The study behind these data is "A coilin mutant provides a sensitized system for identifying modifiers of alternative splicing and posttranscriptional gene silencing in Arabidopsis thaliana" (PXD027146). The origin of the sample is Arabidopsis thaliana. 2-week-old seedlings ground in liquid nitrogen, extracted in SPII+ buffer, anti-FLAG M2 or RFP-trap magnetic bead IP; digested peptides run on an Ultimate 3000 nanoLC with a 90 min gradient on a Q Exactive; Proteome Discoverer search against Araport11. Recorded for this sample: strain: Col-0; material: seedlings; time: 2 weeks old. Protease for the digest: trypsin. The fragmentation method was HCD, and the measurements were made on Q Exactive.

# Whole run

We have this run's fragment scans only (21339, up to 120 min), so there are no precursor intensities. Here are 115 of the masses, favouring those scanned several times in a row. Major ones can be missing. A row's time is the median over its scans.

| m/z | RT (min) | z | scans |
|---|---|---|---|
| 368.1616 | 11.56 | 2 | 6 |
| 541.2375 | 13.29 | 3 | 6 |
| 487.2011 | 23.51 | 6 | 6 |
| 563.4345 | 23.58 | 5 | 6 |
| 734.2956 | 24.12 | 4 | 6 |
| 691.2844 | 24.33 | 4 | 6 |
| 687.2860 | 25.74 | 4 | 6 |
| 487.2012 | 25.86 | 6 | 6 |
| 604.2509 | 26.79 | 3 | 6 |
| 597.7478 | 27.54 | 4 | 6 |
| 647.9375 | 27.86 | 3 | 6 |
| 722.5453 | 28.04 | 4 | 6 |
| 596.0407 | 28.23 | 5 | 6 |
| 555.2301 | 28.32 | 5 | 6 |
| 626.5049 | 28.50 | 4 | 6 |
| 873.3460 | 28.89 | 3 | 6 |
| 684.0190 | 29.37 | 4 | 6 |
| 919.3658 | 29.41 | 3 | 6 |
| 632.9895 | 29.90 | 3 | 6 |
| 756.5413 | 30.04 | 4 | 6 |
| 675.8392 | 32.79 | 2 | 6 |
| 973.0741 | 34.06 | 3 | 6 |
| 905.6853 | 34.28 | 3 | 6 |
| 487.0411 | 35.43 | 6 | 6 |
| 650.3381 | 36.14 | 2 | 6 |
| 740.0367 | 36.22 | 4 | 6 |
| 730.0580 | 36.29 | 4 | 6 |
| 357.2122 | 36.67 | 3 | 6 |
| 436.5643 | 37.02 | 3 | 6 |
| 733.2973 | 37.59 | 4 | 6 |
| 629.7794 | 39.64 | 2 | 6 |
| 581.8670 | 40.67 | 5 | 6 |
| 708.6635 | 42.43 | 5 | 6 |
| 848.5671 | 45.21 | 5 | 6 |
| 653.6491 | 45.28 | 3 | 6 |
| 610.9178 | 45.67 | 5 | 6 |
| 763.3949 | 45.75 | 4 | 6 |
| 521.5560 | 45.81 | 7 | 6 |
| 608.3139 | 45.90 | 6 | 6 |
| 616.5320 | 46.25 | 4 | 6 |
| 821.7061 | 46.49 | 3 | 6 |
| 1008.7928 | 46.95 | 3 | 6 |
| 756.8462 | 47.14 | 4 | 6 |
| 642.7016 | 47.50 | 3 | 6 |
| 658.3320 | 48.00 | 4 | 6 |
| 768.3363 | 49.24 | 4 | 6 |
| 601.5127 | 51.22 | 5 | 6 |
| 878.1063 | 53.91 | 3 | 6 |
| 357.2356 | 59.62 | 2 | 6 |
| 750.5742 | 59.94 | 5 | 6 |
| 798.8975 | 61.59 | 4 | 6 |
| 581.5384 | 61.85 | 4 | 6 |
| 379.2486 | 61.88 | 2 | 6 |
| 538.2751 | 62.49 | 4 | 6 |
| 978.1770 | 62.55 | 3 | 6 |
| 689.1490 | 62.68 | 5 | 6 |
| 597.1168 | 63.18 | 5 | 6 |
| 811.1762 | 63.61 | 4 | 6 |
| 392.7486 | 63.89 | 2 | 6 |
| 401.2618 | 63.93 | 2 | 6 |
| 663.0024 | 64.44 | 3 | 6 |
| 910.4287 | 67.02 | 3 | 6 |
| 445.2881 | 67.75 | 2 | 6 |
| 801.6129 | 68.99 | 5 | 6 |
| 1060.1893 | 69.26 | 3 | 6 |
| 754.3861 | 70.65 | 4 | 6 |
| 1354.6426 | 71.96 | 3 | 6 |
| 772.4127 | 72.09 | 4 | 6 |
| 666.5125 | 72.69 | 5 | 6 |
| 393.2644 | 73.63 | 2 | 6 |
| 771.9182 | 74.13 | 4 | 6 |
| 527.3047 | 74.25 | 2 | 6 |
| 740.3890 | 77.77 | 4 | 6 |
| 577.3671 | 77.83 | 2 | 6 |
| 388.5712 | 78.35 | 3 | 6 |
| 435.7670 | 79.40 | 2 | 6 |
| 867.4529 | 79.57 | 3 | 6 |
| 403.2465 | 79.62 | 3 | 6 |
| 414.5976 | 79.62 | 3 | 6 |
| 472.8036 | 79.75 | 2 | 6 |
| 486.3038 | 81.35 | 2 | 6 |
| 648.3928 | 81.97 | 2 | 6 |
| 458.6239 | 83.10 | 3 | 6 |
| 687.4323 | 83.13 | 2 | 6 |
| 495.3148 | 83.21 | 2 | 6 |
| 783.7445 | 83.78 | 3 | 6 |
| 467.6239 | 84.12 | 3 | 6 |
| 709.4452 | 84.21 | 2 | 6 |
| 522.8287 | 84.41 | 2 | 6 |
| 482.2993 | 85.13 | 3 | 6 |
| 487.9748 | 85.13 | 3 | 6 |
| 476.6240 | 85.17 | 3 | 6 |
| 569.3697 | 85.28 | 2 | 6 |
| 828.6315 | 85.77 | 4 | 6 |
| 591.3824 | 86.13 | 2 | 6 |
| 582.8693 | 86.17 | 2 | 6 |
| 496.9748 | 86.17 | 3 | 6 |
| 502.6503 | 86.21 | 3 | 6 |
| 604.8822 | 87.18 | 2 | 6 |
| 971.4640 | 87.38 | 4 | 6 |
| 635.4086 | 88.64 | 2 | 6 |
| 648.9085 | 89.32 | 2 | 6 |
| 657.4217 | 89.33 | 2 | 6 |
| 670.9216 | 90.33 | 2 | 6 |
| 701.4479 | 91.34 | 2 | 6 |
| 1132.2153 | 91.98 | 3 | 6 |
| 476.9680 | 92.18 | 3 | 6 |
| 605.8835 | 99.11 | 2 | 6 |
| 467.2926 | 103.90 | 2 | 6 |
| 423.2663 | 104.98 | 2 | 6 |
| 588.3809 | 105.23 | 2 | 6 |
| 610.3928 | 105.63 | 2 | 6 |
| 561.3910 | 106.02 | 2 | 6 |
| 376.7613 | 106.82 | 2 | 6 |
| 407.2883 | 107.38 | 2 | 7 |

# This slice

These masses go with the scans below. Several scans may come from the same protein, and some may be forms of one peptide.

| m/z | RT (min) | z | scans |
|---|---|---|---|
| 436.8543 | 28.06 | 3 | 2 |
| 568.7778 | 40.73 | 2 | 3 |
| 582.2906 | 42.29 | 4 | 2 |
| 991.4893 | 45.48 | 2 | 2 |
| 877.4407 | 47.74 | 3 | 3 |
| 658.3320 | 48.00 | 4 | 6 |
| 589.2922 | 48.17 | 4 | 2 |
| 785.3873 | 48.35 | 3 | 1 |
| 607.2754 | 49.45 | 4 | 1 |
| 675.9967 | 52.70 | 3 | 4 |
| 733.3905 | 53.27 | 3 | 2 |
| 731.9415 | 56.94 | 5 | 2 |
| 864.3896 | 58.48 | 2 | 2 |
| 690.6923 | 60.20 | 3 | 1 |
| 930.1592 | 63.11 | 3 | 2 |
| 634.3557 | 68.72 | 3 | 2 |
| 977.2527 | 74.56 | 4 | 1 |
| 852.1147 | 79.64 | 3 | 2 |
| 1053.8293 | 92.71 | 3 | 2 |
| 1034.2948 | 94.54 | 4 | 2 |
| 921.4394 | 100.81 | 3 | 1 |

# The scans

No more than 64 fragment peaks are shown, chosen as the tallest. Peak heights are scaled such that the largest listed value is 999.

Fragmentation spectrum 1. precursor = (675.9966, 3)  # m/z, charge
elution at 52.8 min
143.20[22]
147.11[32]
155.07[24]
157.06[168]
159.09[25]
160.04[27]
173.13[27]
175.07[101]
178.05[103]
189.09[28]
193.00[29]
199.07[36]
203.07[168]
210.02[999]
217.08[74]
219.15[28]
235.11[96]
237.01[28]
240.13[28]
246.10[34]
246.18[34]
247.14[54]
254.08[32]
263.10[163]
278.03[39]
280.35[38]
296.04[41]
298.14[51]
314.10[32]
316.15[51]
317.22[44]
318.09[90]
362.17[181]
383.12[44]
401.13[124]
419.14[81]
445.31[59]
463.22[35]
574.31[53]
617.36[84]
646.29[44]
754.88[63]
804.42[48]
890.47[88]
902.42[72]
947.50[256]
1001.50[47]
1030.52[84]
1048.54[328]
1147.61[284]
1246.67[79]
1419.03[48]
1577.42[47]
Rank 1: SDDTVDFVVTGSWGDKAVK
ID confidence: very high, 99%
Lower-ranked matches: none close
From: Phosphoserine aminotransferase 1, chloroplastic (PSAT1, Q96255)
Fragment ions:
  147.11 y1
  159.09 imm W
  175.07 a2
  189.09 internal DT-CO
  199.07 internal DT-H2O
  203.07 b2
  217.08 internal DT
  219.15 internal FV-CO
  235.11 internal DF-CO
  246.18 y2
  247.14 internal FV
  263.10 internal DF
  298.14 internal DTV-H2O
  316.15 internal DTV
  317.22 y3
  318.09 b3
  362.17 internal VDF
  401.13 b4-H2O
  419.14 b4
  445.31 y4
  463.22 internal TVDF
  574.31 y11^2
  617.36 y6
  754.88 y14^2
  804.42 y15^2
  890.47 y8
  947.50 y9
  1030.52 y10-H2O
  1048.54 y10
  1147.61 y11
  1246.67 y12

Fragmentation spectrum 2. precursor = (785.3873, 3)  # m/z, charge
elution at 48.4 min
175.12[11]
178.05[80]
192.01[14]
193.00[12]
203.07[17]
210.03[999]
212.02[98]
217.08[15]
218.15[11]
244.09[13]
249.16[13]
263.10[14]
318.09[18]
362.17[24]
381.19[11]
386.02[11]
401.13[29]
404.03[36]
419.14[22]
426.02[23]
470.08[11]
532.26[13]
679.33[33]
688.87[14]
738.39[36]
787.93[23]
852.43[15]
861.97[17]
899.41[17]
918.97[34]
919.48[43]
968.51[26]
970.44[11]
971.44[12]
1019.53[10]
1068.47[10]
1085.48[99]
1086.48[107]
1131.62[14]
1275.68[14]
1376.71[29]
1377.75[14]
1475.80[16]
Against scan 1, the neutral mass is about 328.17 Da heavier. Recurring here: scan 1's b2, b3 and b4. Shifted by that mass, divided by the ion's charge: that scan's y9 to 1275.68 (y12 here), y10 to 1376.71 (y13 here), y11 to 1475.80 (y14 here), y11^2 to 738.39 (y14^2 here), y14^2 to 918.97 (y17^2 here).
Rank 1: SDDTVDFVVTGSWGDKAVKEAK
ID confidence: high, 90%
Lower-ranked matches: none close
From: Phosphoserine aminotransferase 1, chloroplastic (PSAT1, Q96255)
Fragment ions:
  203.07 b2
  218.15 y2
  318.09 b3
  401.13 b4-H2O
  419.14 b4
  688.87 y13^2
  738.39 y14^2
  787.93 y15^2
  918.97 y17^2
  919.48 y17^2 iso1
  968.51 y18^2
  1131.62 y10
  1275.68 y12
  1376.71 y13
  1475.80 y14

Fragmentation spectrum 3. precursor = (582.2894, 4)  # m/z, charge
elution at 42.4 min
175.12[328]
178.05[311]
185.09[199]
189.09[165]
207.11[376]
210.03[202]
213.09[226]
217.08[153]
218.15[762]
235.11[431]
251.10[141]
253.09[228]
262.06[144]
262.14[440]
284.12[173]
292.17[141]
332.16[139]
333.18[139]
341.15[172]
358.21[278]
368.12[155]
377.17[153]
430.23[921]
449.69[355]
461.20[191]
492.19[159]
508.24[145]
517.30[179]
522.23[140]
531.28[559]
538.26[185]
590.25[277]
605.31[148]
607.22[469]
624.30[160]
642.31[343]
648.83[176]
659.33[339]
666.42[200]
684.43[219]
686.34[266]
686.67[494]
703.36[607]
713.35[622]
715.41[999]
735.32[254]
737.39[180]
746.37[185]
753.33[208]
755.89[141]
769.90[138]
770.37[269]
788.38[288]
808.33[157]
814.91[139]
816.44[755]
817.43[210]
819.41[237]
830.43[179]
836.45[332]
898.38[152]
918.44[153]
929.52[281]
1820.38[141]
Rank 1: SEKYTKVPSFEELEQTPDAK
ID confidence: very high, 99%
Lower-ranked matches: none close
From: Phosphoserine aminotransferase 1, chloroplastic (PSAT1, Q96255)
Fragment ions:
  189.09 a2
  217.08 b2
  218.15 y2
  284.12 internal PDA
  332.16 internal PSF
  333.18 y3
  430.23 y4
  461.20 internal PSFE
  508.24 b4
  531.28 y5
  590.25 internal PSFEE
  642.31 y6-NH3
  648.83 b11^2
  659.33 y6
  713.35 b12^2
  769.90 b13^2
  770.37 y7-H2O
  788.38 y7
  836.45 b7

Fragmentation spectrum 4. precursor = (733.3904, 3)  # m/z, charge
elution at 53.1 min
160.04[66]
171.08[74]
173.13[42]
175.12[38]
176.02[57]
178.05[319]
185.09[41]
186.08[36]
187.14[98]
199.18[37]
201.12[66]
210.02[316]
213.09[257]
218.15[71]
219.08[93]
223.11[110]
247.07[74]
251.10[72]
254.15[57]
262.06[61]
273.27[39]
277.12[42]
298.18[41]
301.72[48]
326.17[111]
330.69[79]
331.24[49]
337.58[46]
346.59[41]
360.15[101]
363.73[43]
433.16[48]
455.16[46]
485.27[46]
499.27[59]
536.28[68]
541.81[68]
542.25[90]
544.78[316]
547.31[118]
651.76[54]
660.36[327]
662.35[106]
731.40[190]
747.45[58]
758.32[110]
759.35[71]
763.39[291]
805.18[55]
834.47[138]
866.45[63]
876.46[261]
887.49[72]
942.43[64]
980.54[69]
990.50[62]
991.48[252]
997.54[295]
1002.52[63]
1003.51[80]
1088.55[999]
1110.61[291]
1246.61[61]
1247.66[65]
Rank 1: KKFETLSYLPDLTDSELAK
ID confidence: very high, 99%
Lower-ranked matches: none close
From: Ribulose bisphosphate carboxylase small subunit 1A, chloroplastic (RBCS-1A, P10795)
Fragment ions:
  185.09 internal PD-CO
  201.12 y2-NH3
  213.09 internal PD
  218.15 y2
  223.11 internal SY-CO
  251.10 internal SY
  277.12 internal FE
  326.17 internal LPD
  331.24 y3
  433.16 internal TDSE
  499.27 b8^2
  542.25 internal PDLTD
  544.78 y10^2
  547.31 y5
  747.45 b6
  763.39 y7
  834.47 b7
  876.46 y8
  991.48 y9
  997.54 b8
  1088.55 y10
  1110.61 b9

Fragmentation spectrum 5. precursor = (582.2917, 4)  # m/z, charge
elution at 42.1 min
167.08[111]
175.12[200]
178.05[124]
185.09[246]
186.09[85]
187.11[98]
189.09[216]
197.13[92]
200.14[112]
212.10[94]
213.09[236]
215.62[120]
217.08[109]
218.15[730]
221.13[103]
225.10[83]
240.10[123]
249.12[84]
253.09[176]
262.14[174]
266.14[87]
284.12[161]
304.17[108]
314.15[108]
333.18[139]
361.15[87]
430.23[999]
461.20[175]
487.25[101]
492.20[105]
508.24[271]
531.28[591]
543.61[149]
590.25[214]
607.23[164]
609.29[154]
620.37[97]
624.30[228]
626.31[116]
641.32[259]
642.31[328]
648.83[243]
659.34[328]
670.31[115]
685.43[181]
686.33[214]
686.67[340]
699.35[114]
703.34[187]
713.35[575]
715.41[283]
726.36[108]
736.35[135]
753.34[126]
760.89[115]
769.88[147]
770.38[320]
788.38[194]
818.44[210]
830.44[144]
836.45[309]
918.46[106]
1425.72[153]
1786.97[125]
The same precursor as scan 3 and at about the same time. Shared peaks include that scan's b12^2, b13^2, y2, y3, y4, y5, y6 and y7.
Rank 1: SEKYTKVPSFEELEQTPDAK
ID confidence: very high, 99%
Lower-ranked matches: none close
From: Phosphoserine aminotransferase 1, chloroplastic (PSAT1, Q96255)
Fragment ions:
  167.08 internal PS-H2O
  185.09 internal PS
  189.09 a2
  197.13 internal VP
  200.14 y2-H2O
  213.09 internal PD
  215.62 y4^2
  217.08 b2
  218.15 y2
  266.14 y5^2
  284.12 internal PDA
  333.18 y3
  430.23 y4
  461.20 internal PSFE
  508.24 b4
  531.28 y5
  590.25 internal PSFEE
  609.29 b5
  641.32 y6-H2O
  642.31 y6-NH3
  648.83 b11^2
  659.34 y6
  703.34 internal PSFEEL
  713.35 b12^2
  760.89 b13-H2O^2
  769.88 b13^2
  770.38 y7-H2O
  788.38 y7
  818.44 b7-H2O
  836.45 b7

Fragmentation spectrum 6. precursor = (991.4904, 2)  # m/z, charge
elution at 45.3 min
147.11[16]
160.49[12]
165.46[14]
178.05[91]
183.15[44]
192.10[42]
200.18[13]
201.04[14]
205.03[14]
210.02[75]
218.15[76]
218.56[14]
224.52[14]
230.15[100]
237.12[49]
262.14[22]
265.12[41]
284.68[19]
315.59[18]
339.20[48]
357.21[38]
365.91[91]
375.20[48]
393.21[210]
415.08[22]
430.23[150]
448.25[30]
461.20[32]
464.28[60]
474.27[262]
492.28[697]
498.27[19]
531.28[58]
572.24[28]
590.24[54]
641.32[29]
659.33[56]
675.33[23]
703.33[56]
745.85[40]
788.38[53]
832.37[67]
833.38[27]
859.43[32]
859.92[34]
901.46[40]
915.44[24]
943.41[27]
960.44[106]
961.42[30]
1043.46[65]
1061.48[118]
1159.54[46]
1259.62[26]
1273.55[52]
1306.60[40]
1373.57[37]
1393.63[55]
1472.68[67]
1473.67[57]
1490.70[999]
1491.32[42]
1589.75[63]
Against scan 3, the neutral mass is about 344.16 Da lighter. Shared peaks include scan 3's y2, y4, y5, y6 and y7. Shifted by that mass: that scan's b7 to 492.28 (b4 here).
Rank 1: YTKVPSFEELEQTPDAK
ID confidence: very high, 99%
Lower-ranked matches: none close
From: Phosphoserine aminotransferase 1, chloroplastic (PSAT1, Q96255)
Fragment ions:
  147.11 y1
  218.15 y2
  230.15 internal TK
  237.12 a2
  265.12 b2
  375.20 b3-H2O
  393.21 b3
  430.23 y4
  461.20 internal PSFE
  464.28 a4
  474.27 b4-H2O
  492.28 b4
  531.28 y5
  590.24 internal PSFEE
  641.32 y6-H2O
  659.33 y6
  703.33 internal PSFEEL
  745.85 y13^2
  788.38 y7
  859.43 y15^2
  901.46 y8
  1159.54 y10
  1306.60 y11
  1393.63 y12
  1472.68 y13-H2O
  1473.67 y13-NH3
  1490.70 y13
  1589.75 y14

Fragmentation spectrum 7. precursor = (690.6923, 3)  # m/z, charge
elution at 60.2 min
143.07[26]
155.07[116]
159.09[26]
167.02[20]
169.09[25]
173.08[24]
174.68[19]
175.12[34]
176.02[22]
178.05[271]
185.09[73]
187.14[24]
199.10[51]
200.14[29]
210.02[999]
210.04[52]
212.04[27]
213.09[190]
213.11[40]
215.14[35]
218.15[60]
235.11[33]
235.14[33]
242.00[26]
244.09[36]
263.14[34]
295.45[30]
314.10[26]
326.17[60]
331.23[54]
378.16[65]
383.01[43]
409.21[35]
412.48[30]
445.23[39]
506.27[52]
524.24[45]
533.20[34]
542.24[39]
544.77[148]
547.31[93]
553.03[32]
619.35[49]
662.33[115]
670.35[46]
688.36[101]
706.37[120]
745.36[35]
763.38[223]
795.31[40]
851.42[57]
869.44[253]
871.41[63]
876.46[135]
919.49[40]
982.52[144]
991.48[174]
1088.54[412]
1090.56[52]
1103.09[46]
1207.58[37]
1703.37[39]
Relative to scan 4, this peptide measures about 128.09 Da lighter. Recurring here: scan 4's y2, y3, y5, y7, y8, y9, y10 and y10^2. Moved by the same mass: scan 4's b6 to 619.35 (b5 here), b7 to 706.37 (b6 here), b8 to 869.44 (b7 here), b9 to 982.52 (b8 here).
Rank 1: KFETLSYLPDLTDSELAK
ID confidence: very high, 99%
Lower-ranked matches: none close
From: Ribulose bisphosphate carboxylase small subunit 1A, chloroplastic (RBCS-1A, P10795)
Fragment ions:
  185.09 internal PD-CO
  187.14 internal TL-CO
  200.14 y2-H2O
  213.09 internal PD
  215.14 internal TL
  218.15 y2
  326.17 internal LPD
  331.23 y3
  378.16 internal FET
  542.24 internal PDLTD
  544.77 y10^2
  547.31 y5
  619.35 b5
  662.33 y6
  688.36 b6-H2O
  706.37 b6
  745.36 y7-H2O
  763.38 y7
  851.42 b7-H2O
  869.44 b7
  876.46 y8
  982.52 b8
  991.48 y9
  1088.54 y10

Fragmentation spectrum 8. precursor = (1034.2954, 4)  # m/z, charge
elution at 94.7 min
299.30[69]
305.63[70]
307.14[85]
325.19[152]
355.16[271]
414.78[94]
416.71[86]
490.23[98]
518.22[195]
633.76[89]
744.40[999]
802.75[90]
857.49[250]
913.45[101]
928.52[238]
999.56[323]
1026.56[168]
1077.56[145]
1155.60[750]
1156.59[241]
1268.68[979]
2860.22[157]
Rank 1: AESDLRQLLEIPQEYSVLFLQGGATTQFAALPLNLC[Carbamidomethyl]K
ID confidence: low, 60%
Lower-ranked matches: none close
From: Phosphoserine aminotransferase 1, chloroplastic (PSAT1, Q96255), if the peptide is right
Fragment ions:
  307.14 y2
  325.19 internal PLN
  355.16 internal PQE
  518.22 internal PQEY
  744.40 y6
  857.49 y7
  928.52 y8
  999.56 y9
  1026.56 b9
  1155.60 b10
  1268.68 b11

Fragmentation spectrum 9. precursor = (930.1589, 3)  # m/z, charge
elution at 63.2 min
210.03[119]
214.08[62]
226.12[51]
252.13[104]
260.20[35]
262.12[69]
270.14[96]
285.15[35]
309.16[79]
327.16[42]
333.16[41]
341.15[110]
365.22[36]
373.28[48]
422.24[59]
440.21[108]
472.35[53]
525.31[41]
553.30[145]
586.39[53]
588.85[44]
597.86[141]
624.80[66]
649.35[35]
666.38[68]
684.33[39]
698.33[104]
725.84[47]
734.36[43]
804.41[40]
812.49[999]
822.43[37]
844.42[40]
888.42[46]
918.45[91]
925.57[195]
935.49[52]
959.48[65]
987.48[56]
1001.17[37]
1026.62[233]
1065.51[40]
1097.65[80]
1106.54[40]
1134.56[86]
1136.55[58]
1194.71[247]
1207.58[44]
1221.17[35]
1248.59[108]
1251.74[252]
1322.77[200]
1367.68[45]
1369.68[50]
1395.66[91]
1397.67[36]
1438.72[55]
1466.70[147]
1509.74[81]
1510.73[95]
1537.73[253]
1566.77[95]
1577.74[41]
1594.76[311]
Rank 1: SGSVGSQERVFNFAAGPATLPENVLLK
ID confidence: very high, 99%
Lower-ranked matches: none close
From: Phosphoserine aminotransferase 1, chloroplastic (PSAT1, Q96255)
Fragment ions:
  214.08 b3-H2O
  226.12 internal AGP
  252.13 internal PAT-H2O
  260.20 y2
  262.12 internal FN
  270.14 internal PAT
  327.16 internal GPAT
  333.16 internal NFA
  341.15 internal PEN
  373.28 y3
  440.21 internal PENV
  472.35 y4
  553.30 internal PENVL
  586.39 y5
  588.85 y11-H2O^2
  597.86 y11^2
  624.80 b12^2
  666.38 internal PENVLL
  698.33 b13^2
  812.49 y7
  888.42 b9
  925.57 y8
  987.48 b10
  1026.62 y9
  1097.65 y10
  1134.56 b11
  1194.71 y11
  1248.59 b12
  1251.74 y12
  1322.77 y13
  1367.68 a13
  1395.66 b13
  1466.70 b14
  1509.74 a15
  1537.73 b15
  1566.77 a16
  1577.74 b16-NH3
  1594.76 b16

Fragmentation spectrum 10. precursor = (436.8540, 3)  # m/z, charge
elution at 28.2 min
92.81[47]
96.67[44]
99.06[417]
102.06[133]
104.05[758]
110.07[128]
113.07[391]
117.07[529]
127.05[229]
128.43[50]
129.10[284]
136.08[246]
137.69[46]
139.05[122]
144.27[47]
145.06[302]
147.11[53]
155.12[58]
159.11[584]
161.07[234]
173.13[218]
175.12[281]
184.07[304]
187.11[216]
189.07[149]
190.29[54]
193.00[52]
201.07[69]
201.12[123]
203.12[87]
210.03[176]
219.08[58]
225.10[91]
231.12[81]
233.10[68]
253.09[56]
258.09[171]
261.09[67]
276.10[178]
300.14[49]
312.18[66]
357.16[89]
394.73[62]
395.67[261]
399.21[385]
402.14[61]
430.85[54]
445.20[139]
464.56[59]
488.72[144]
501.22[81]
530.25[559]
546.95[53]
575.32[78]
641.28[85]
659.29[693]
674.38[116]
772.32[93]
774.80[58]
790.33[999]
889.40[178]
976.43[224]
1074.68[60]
Rank 1: GSGMSVMEMSHR
ID confidence: very high, 99%
Lower-ranked matches: none close
From: Phosphoserine aminotransferase 1, chloroplastic (PSAT1, Q96255) (or a close relative)
Fragment ions:
  102.06 imm E
  104.05 imm M
  110.07 imm H
  117.07 a2
  127.05 b2-H2O
  145.06 b2
  159.11 internal SV-CO
  161.07 internal GM-CO
  175.12 y1
  184.07 b3-H2O
  187.11 internal SV
  189.07 internal GM
  201.07 internal MS-H2O
  203.12 internal VM-CO
  219.08 internal MS
  225.10 internal SH
  231.12 internal VM
  233.10 internal ME-CO
  258.09 internal SGM-H2O
  261.09 internal ME
  276.10 internal SGM
  312.18 y2
  395.67 y6^2
  399.21 y3
  402.14 b5-H2O
  430.85 precursor-H2O^3
  445.20 y7^2
  488.72 y8^2
  501.22 b6-H2O
  530.25 y4
  641.28 y5-H2O
  659.29 y5
  772.32 y6-H2O
  790.33 y6
  889.40 y7
  976.43 y8

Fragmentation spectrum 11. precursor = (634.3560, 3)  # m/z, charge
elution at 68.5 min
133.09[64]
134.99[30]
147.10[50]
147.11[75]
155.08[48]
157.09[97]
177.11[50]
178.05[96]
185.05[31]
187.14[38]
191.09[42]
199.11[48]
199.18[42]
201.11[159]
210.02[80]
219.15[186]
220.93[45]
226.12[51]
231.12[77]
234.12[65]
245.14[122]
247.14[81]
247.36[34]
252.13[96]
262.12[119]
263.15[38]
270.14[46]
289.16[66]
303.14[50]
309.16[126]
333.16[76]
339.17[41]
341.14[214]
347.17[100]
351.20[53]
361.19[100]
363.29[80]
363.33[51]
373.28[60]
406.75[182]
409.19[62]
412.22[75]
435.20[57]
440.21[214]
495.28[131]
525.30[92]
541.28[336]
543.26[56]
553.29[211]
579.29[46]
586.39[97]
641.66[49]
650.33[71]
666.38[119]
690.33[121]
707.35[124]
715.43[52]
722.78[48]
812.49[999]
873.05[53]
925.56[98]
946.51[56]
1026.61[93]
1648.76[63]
Against scan 9, this peptide measures about 887.41 Da lighter. Recurring here: that scan's y3, y5, y7 and y9. Shifted by that mass: that scan's b11 to 247.14 (b2 here), b12 to 361.19 (b3 here), b14 to 579.29 (b5 here), b15 to 650.33 (b6 here), b16 to 707.35 (b7 here).
Rank 1: VFNFAAGPATLPENVLLK
ID confidence: very high, 99%
Lower-ranked matches: none close
From: Phosphoserine aminotransferase 1, chloroplastic (PSAT1, Q96255)
Fragment ions:
  147.11 y1
  187.14 y3^2
  219.15 a2
  226.12 internal AGP
  247.14 b2
  252.13 internal PAT-H2O
  270.14 internal PAT
  333.16 internal NFA
  341.14 internal PEN
  347.17 internal FAAG
  361.19 b3
  373.28 y3
  406.75 y7^2
  440.21 internal PENV
  553.29 internal PENVL
  579.29 b5
  586.39 y5
  650.33 b6
  666.38 internal PENVLL
  690.33 b7-NH3
  707.35 b7
  715.43 y6
  812.49 y7
  1026.61 y9

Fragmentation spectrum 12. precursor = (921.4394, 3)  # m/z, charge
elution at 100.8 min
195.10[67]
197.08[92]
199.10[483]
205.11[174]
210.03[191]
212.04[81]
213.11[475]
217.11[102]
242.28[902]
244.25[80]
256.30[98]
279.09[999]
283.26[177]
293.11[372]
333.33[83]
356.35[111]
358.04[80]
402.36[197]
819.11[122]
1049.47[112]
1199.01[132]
Rank 1: not identified

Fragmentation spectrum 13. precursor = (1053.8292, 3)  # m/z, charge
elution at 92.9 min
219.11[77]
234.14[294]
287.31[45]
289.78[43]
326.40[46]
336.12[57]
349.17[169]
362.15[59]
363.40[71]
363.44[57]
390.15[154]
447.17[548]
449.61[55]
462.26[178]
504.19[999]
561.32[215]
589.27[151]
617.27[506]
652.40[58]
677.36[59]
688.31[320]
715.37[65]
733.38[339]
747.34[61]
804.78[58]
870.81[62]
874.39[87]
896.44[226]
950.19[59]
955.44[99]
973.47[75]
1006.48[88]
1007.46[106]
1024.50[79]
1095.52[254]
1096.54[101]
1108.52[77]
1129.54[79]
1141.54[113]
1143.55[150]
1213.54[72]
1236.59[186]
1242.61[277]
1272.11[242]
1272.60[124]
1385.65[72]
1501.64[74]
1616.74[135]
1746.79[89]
Rank 1: C[Pyro-carbamidomethyl]FVGGLAWATDDRALETAFAQYGDVIDSK
ID confidence: moderate, 70%
Lower-ranked matches: none close
From: Glycine-rich RNA-binding protein 7 (RBG7, Q03250), if the peptide is right
Fragment ions:
  219.11 internal AF
  234.14 y2
  336.12 internal YGD
  349.17 y3
  362.15 a3
  390.15 b3
  447.17 b4
  462.26 y4
  504.19 b5
  561.32 y5
  617.27 b6
  688.31 b7
  715.37 y7-H2O
  733.38 y7
  874.39 b8
  896.44 y8
  1006.48 y9-H2O
  1007.46 y9-NH3
  1024.50 y9
  1095.52 y10
  1143.55 y21^2
  1236.59 y22^2
  1242.61 y11
  1272.11 y23^2
  1385.65 y26^2
  1616.74 b15

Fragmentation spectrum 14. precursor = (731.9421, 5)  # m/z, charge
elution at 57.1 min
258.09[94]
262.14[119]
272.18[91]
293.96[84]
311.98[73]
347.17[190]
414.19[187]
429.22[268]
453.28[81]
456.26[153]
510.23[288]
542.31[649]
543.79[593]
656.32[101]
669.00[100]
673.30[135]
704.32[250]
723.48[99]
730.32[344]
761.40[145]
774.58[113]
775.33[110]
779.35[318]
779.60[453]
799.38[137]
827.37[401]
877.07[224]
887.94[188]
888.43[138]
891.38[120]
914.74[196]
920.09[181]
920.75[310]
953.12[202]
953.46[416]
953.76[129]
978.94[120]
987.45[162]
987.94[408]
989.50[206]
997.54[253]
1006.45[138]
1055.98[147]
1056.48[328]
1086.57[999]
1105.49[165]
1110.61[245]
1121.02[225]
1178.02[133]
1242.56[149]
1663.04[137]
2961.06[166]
Rank 1: NKWIPC[Carbamidomethyl]VEFELEHGFVYREHGNSPGYYDGR
ID confidence: high, 90%
Lower-ranked matches: none close
From: Ribulose bisphosphate carboxylase small subunit 1A, chloroplastic (RBCS-1A, P10795)
Fragment ions:
  347.17 y3
  414.19 y7^2
  429.22 b3
  510.23 y4
  542.31 b4
  673.30 y5
  704.32 y18^3
  730.32 y6
  799.38 b6
  827.37 y7
  877.07 y22^3
  920.09 y23^3
  953.12 y24^3
  978.94 y17-NH3^2
  987.45 y17^2
  1006.45 y25^3
  1055.98 y18^2
  1056.48 y18^2 iso1

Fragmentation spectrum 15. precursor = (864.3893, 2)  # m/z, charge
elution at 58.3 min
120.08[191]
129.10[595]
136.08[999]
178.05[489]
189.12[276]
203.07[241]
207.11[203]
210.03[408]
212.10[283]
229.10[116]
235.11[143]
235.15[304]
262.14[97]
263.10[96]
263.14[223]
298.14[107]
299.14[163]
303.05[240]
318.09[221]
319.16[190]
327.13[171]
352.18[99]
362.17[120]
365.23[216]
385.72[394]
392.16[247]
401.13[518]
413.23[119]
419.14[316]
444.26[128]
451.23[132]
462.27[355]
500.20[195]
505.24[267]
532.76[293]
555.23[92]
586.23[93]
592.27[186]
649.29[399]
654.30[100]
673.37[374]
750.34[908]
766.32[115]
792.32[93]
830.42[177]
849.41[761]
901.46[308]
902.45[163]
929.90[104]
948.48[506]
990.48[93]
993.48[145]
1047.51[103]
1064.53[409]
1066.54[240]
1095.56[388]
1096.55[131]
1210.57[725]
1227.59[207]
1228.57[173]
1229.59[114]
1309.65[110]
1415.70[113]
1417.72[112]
Against scan 1, the neutral mass is about 298.20 Da lighter. The peaks in common include that scan's b2, b3 and b4. Moved by the same mass: that scan's y6 to 319.16 (y3 here), y8 to 592.27 (y5 here), y9 to 649.29 (y6 here), y10 to 750.34 (y7 here), y11 to 849.41 (y8 here).
Rank 1: SDDTVDFVVTGSWGDK
ID confidence: very high, 99%
Lower-ranked matches: none close
From: Phosphoserine aminotransferase 1, chloroplastic (PSAT1, Q96255)
Fragment ions:
  120.08 imm F
  129.10 y1-H2O
  203.07 b2
  262.14 y2
  318.09 b3
  319.16 y3
  362.17 internal VDF
  401.13 b4-H2O
  419.14 b4
  500.20 b5-H2O
  505.24 y4
  592.27 y5
  649.29 y6
  750.34 y7
  849.41 y8
  948.48 y9
  1095.56 y10
  1210.57 y11
  1309.65 y12

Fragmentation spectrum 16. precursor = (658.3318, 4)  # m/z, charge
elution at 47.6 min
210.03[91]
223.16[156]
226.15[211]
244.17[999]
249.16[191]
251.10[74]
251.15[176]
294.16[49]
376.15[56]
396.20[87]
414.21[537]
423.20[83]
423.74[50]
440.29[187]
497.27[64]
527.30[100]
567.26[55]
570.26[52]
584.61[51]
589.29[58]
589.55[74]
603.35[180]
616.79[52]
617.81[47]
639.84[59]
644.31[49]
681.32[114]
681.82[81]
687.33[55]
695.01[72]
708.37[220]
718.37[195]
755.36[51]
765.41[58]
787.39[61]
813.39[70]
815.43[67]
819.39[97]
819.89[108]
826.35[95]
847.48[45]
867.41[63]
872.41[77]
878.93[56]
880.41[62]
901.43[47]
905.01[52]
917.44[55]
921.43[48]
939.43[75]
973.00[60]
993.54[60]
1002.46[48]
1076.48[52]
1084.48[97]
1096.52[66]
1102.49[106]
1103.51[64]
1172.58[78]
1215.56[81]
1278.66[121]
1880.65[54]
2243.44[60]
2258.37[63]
Rank 1: YLHIC[Carbamidomethyl]ANETIHGVEFKDYPVPK
ID confidence: very high, 99%
Lower-ranked matches: none close
From: Phosphoserine aminotransferase 1, chloroplastic (PSAT1, Q96255)
Fragment ions:
  223.16 internal LH-CO
  226.15 y2-H2O
  244.17 y2
  249.16 a2
  251.15 internal LH
  294.16 internal HGV
  376.15 internal DYP
  396.20 b3-H2O
  414.21 b3
  423.20 internal HGVE
  423.74 y7^2
  440.29 y4
  497.27 y8^2
  527.30 b4
  589.29 y20^4
  589.55 y20^4 iso1
  603.35 y5
  639.84 y11^2
  687.33 b5
  708.37 y12^2
  718.37 y6
  815.43 y14^2
  819.39 b14^2
  819.89 b14^2 iso1
  872.41 b7
  993.54 y8
  1084.48 b9-H2O
  1102.49 b9
  1215.56 b10
  1278.66 y11

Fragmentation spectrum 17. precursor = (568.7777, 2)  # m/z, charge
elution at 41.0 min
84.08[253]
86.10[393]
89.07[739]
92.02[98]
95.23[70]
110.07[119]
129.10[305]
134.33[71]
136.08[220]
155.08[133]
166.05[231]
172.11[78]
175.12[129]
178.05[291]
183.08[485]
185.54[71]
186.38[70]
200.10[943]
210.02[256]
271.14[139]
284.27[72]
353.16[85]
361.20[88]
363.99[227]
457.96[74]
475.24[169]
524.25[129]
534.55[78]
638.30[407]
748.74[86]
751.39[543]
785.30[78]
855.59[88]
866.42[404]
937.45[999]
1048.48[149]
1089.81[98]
Rank 1: AQADLYNWR
ID confidence: very high, 99%
Lower-ranked matches: none close
From: Phosphoserine aminotransferase 1, chloroplastic (PSAT1, Q96255)
Fragment ions:
  86.10 imm L/I
  136.08 imm Y
  172.11 a2
  175.12 y1
  183.08 b2-NH3
  200.10 b2
  271.14 b3
  361.20 y2
  475.24 y3
  524.25 y8-H2O^2
  638.30 y4
  751.39 y5
  866.42 y6
  937.45 y7
  1048.48 y8-NH3

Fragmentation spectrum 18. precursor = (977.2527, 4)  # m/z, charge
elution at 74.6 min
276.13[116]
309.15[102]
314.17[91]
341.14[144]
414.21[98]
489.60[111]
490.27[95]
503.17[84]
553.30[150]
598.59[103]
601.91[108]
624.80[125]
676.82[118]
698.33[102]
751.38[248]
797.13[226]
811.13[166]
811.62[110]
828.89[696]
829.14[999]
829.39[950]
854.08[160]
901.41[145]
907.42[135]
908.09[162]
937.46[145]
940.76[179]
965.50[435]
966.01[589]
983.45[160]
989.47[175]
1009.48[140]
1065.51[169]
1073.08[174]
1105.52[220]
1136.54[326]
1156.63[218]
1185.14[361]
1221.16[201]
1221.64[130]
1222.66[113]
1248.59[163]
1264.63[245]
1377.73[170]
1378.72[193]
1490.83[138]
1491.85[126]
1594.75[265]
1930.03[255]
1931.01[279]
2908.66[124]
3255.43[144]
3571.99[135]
Compared with scan 9, this peptide measures about 1117.53 Da heavier. Shared peaks include scan 9's b12, b12^2, b13^2 and b16. Shifted by that mass, divided by the ion's charge: scan 9's y2 to 1377.73 (y11 here), y3 to 1490.83 (y12 here), y7 to 1930.03 (y16 here), y11^2 to 1156.63 (y20^2 here).
Rank 1: SGSVGSQERVFNFAAGPATLPENVLLKAQADLYNWR
ID confidence: high, 90%
Lower-ranked matches: none close
From: Phosphoserine aminotransferase 1, chloroplastic (PSAT1, Q96255)
Fragment ions:
  341.14 internal PEN
  414.21 internal QER
  553.30 internal PENVL
  624.80 b12^2
  698.33 b13^2
  751.38 y5
  937.46 y7
  965.50 y16^2
  966.01 y16^2 iso1
  1065.51 y8
  1136.54 y9
  1156.63 y20^2
  1185.14 y21^2
  1248.59 b12
  1264.63 y10
  1377.73 y11
  1490.83 y12
  1594.75 b16
  1930.03 y16

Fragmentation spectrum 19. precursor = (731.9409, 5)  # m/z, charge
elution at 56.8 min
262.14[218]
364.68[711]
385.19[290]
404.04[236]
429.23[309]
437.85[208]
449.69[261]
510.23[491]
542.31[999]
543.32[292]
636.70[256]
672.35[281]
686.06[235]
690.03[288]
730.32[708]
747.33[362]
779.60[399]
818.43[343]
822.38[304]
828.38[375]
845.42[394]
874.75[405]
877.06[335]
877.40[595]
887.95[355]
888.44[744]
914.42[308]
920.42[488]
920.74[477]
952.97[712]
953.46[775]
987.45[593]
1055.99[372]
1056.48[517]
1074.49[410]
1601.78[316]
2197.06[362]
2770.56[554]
Same precursor as scan 14 and at about the same time. Shared peaks include scan 14's b3, b4, y4, y6, y17^2, y18^2 and y22^3.
Rank 1: NKWIPC[Carbamidomethyl]VEFELEHGFVYREHGNSPGYYDGR
ID confidence: high, 90%
Lower-ranked matches: none close
From: Ribulose bisphosphate carboxylase small subunit 1A, chloroplastic (RBCS-1A, P10795)
Fragment ions:
  429.23 b3
  510.23 y4
  542.31 b4
  730.32 y6
  747.33 y19^3
  877.06 y22^3
  877.40 y22^3 iso1
  987.45 y17^2
  1055.99 y18^2

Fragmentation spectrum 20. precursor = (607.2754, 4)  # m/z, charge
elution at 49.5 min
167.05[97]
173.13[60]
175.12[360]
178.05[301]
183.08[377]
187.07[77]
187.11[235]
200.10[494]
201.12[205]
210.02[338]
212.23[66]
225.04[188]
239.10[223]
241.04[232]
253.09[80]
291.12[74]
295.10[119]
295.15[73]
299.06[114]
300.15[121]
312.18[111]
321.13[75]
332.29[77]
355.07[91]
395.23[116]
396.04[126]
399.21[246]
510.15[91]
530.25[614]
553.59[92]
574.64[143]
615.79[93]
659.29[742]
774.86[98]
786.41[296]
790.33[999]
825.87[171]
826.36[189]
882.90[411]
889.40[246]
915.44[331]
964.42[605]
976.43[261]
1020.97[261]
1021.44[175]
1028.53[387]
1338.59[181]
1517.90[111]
Compared with scan 10, this peptide measures about 1117.53 Da heavier. The peaks in common include that scan's y1, y2, y3, y4, y5, y6, y7 and y8.
Rank 1: AQADLYNWRGSGMSVMEMSHR
ID confidence: very high, 99%
Lower-ranked matches: none close
From: Phosphoserine aminotransferase 1, chloroplastic (PSAT1, Q96255)
Fragment ions:
  175.12 y1
  183.08 b2-NH3
  187.07 internal AD
  187.11 internal SV
  200.10 b2
  295.15 y2-NH3
  300.15 internal ADL
  312.18 y2
  399.21 y3
  530.25 y4
  659.29 y5
  790.33 y6
  825.87 y14^2
  826.36 y14^2 iso1
  882.90 y15^2
  889.40 y7
  964.42 y16^2
  976.43 y8
  1020.97 y17^2

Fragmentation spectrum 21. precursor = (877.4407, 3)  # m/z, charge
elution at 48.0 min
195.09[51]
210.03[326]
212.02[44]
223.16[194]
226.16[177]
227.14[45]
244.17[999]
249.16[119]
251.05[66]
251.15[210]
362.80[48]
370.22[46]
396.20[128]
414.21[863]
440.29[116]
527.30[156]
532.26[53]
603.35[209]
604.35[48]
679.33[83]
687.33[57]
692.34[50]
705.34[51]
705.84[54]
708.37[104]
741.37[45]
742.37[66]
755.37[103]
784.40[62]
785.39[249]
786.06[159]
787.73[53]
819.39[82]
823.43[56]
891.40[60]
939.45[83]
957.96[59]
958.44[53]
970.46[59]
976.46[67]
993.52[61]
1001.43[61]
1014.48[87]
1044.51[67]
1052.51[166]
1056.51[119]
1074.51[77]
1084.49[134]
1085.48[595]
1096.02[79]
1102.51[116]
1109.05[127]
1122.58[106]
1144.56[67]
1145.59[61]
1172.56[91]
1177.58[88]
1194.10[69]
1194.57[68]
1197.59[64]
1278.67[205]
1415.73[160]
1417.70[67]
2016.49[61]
The same neutral mass as scan 16, in a different charge state and at about the same time. Recurring here: scan 16's b5, b9, b14^2, y2, y4, y5, y11 and y12^2.
Rank 1: YLHIC[Carbamidomethyl]ANETIHGVEFKDYPVPK
ID confidence: very high, 99%
Lower-ranked matches: none close
From: Phosphoserine aminotransferase 1, chloroplastic (PSAT1, Q96255)
Fragment ions:
  195.09 internal HG
  223.16 internal LH-CO
  226.16 y2-H2O
  227.14 y2-NH3
  244.17 y2
  249.16 a2
  251.15 internal LH
  396.20 b3-H2O
  414.21 b3
  440.29 y4
  527.30 b4
  603.35 y5
  687.33 b5
  705.34 b12^2
  705.84 b12^2 iso1
  708.37 y12^2
  785.39 y20^3
  819.39 b14^2
  1014.48 b17^2
  1052.51 y18^2
  1074.51 a9
  1084.49 b9-H2O
  1085.48 b9-NH3
  1096.02 b18^2
  1102.51 b9
  1109.05 y19^2
  1122.58 y9
  1177.58 y20^2
  1197.59 b10-H2O
  1278.67 y11
  1415.73 y12

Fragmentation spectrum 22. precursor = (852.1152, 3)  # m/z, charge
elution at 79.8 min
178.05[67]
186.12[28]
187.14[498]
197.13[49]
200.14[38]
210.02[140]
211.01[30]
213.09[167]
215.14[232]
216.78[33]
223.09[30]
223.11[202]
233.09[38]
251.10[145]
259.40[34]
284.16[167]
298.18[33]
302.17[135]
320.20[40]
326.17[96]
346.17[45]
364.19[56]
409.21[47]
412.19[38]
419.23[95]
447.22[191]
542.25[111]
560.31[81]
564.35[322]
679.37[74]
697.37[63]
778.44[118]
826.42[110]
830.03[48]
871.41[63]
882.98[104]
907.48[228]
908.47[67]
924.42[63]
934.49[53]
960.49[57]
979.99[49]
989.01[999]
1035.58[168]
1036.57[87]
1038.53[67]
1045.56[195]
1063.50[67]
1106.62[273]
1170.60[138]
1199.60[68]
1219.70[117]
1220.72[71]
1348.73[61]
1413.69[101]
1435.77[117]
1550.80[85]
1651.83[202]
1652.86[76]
Rank 1: TLSYLPDLTDSELAKEVDYLIR
ID confidence: very high, 99%
Lower-ranked matches: none close
From: Ribulose bisphosphate carboxylase small subunit 1A, chloroplastic (RBCS-1A, P10795)
Fragment ions:
  187.14 a2
  197.13 b2-H2O
  200.14 internal AK
  213.09 internal PD
  215.14 b2
  223.11 internal SY-CO
  233.09 internal SY-H2O
  251.10 internal SY
  284.16 b3-H2O
  302.17 b3
  326.17 internal LPD
  346.17 internal LSY-H2O
  364.19 internal LSY
  447.22 b4-H2O
  542.25 internal PDLTD
  560.31 b5-H2O
  564.35 y4
  679.37 y5
  778.44 y6
  826.42 y14^2
  882.98 y15^2
  907.48 y7
  979.99 y17-H2O^2
  989.01 y17^2
  1035.58 y8
  1036.57 y18-H2O^2
  1045.56 y18^2
  1106.62 y9
  1170.60 y20^2
  1219.70 y10
  1348.73 y11
  1435.77 y12
  1550.80 y13
  1651.83 y14

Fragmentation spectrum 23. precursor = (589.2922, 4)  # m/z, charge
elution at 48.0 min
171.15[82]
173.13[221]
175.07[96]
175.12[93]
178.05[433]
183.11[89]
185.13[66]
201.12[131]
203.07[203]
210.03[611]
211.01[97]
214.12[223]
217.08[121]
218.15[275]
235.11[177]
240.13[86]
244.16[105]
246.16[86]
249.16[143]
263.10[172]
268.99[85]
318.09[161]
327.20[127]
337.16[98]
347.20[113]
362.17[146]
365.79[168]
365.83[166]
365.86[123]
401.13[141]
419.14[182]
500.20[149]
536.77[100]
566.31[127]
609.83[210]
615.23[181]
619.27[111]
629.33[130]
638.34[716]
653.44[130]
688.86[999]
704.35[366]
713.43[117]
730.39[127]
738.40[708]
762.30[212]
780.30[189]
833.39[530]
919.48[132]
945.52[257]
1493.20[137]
Same neutral mass as scan 2, at another charge and at about the same time. Shared peaks include scan 2's b2, b3, b4, y2, y13^2 and y14^2.
Rank 1: SDDTVDFVVTGSWGDKAVKEAK
ID confidence: very high, 99%
Lower-ranked matches: none close
From: Phosphoserine aminotransferase 1, chloroplastic (PSAT1, Q96255)
Fragment ions:
  175.07 a2
  201.12 y2-NH3
  203.07 b2
  217.08 internal DT
  218.15 y2
  235.11 internal DF-CO
  263.10 internal DF
  318.09 b3
  347.20 y3
  362.17 internal VDF
  401.13 b4-H2O
  419.14 b4
  500.20 b5-H2O
  566.31 y10^2
  609.83 y11^2
  615.23 b6-H2O
  629.33 y12-H2O^2
  638.34 y12^2
  688.86 y13^2
  738.40 y14^2
  762.30 b7-H2O
  780.30 b7
  945.52 y9

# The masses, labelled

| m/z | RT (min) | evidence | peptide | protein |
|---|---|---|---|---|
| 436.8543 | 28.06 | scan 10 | GSGMSVMEMSHR | PSAT1 (or a close relative) |
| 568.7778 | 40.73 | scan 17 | AQADLYNWR | PSAT1 |
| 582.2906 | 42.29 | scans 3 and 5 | SEKYTKVPSFEELEQTPDAK | PSAT1 |
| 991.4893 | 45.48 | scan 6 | YTKVPSFEELEQTPDAK | PSAT1 |
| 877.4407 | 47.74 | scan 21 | YLHIC[Carbamidomethyl]ANETIHGVEFKDYPVPK | PSAT1 |
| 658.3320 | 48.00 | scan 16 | YLHIC[Carbamidomethyl]ANETIHGVEFKDYPVPK | PSAT1 |
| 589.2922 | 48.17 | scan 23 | SDDTVDFVVTGSWGDKAVKEAK | PSAT1 |
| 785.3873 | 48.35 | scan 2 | SDDTVDFVVTGSWGDKAVKEAK | PSAT1 |
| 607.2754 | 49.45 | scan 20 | AQADLYNWRGSGMSVMEMSHR | PSAT1 |
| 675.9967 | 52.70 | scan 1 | SDDTVDFVVTGSWGDKAVK | PSAT1 |
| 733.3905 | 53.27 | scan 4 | KKFETLSYLPDLTDSELAK | RBCS-1A |
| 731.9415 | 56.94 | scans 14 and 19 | NKWIPC[Carbamidomethyl]VEFELEHGFVYREHGNSPGYYDGR | RBCS-1A |
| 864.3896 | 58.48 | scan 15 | SDDTVDFVVTGSWGDK | PSAT1 |
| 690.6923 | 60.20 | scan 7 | KFETLSYLPDLTDSELAK | RBCS-1A |
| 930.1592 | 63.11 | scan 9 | SGSVGSQERVFNFAAGPATLPENVLLK | PSAT1 |
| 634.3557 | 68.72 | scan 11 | VFNFAAGPATLPENVLLK | PSAT1 |
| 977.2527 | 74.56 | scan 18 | SGSVGSQERVFNFAAGPATLPENVLLKAQADLYNWR | PSAT1 |
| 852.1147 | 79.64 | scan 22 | TLSYLPDLTDSELAKEVDYLIR | RBCS-1A |
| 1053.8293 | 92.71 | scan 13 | C[Pyro-carbamidomethyl]FVGGLAWATDDRALETAFAQYGDVIDSK (uncertain) | RBG7, if the peptide is right |
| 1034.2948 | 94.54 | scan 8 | AESDLRQLLEIPQEYSVLFLQGGATTQFAALPLNLC[Carbamidomethyl]K (uncertain) | PSAT1, if the peptide is right |
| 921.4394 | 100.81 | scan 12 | unlabelled | - |

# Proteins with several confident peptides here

- Scans 1, 2, 3, 5, 6, 9, 10, 11, 15, 16, 17, 18, 20, 21 and 23: 12 peptides of Phosphoserine aminotransferase 1, chloroplastic (PSAT1, Q96255). These scans cover residues 64-111, 159-180 and 193-234 of its 430 residues. 1 of the peptides could also come from a close relative. Scan 8 may belong here too.
- Scans 4, 7, 14, 19 and 22: 4 peptides of Ribulose bisphosphate carboxylase small subunit 1A, chloroplastic (RBCS-1A, P10795). These scans cover residues 65-120 of its 180 residues.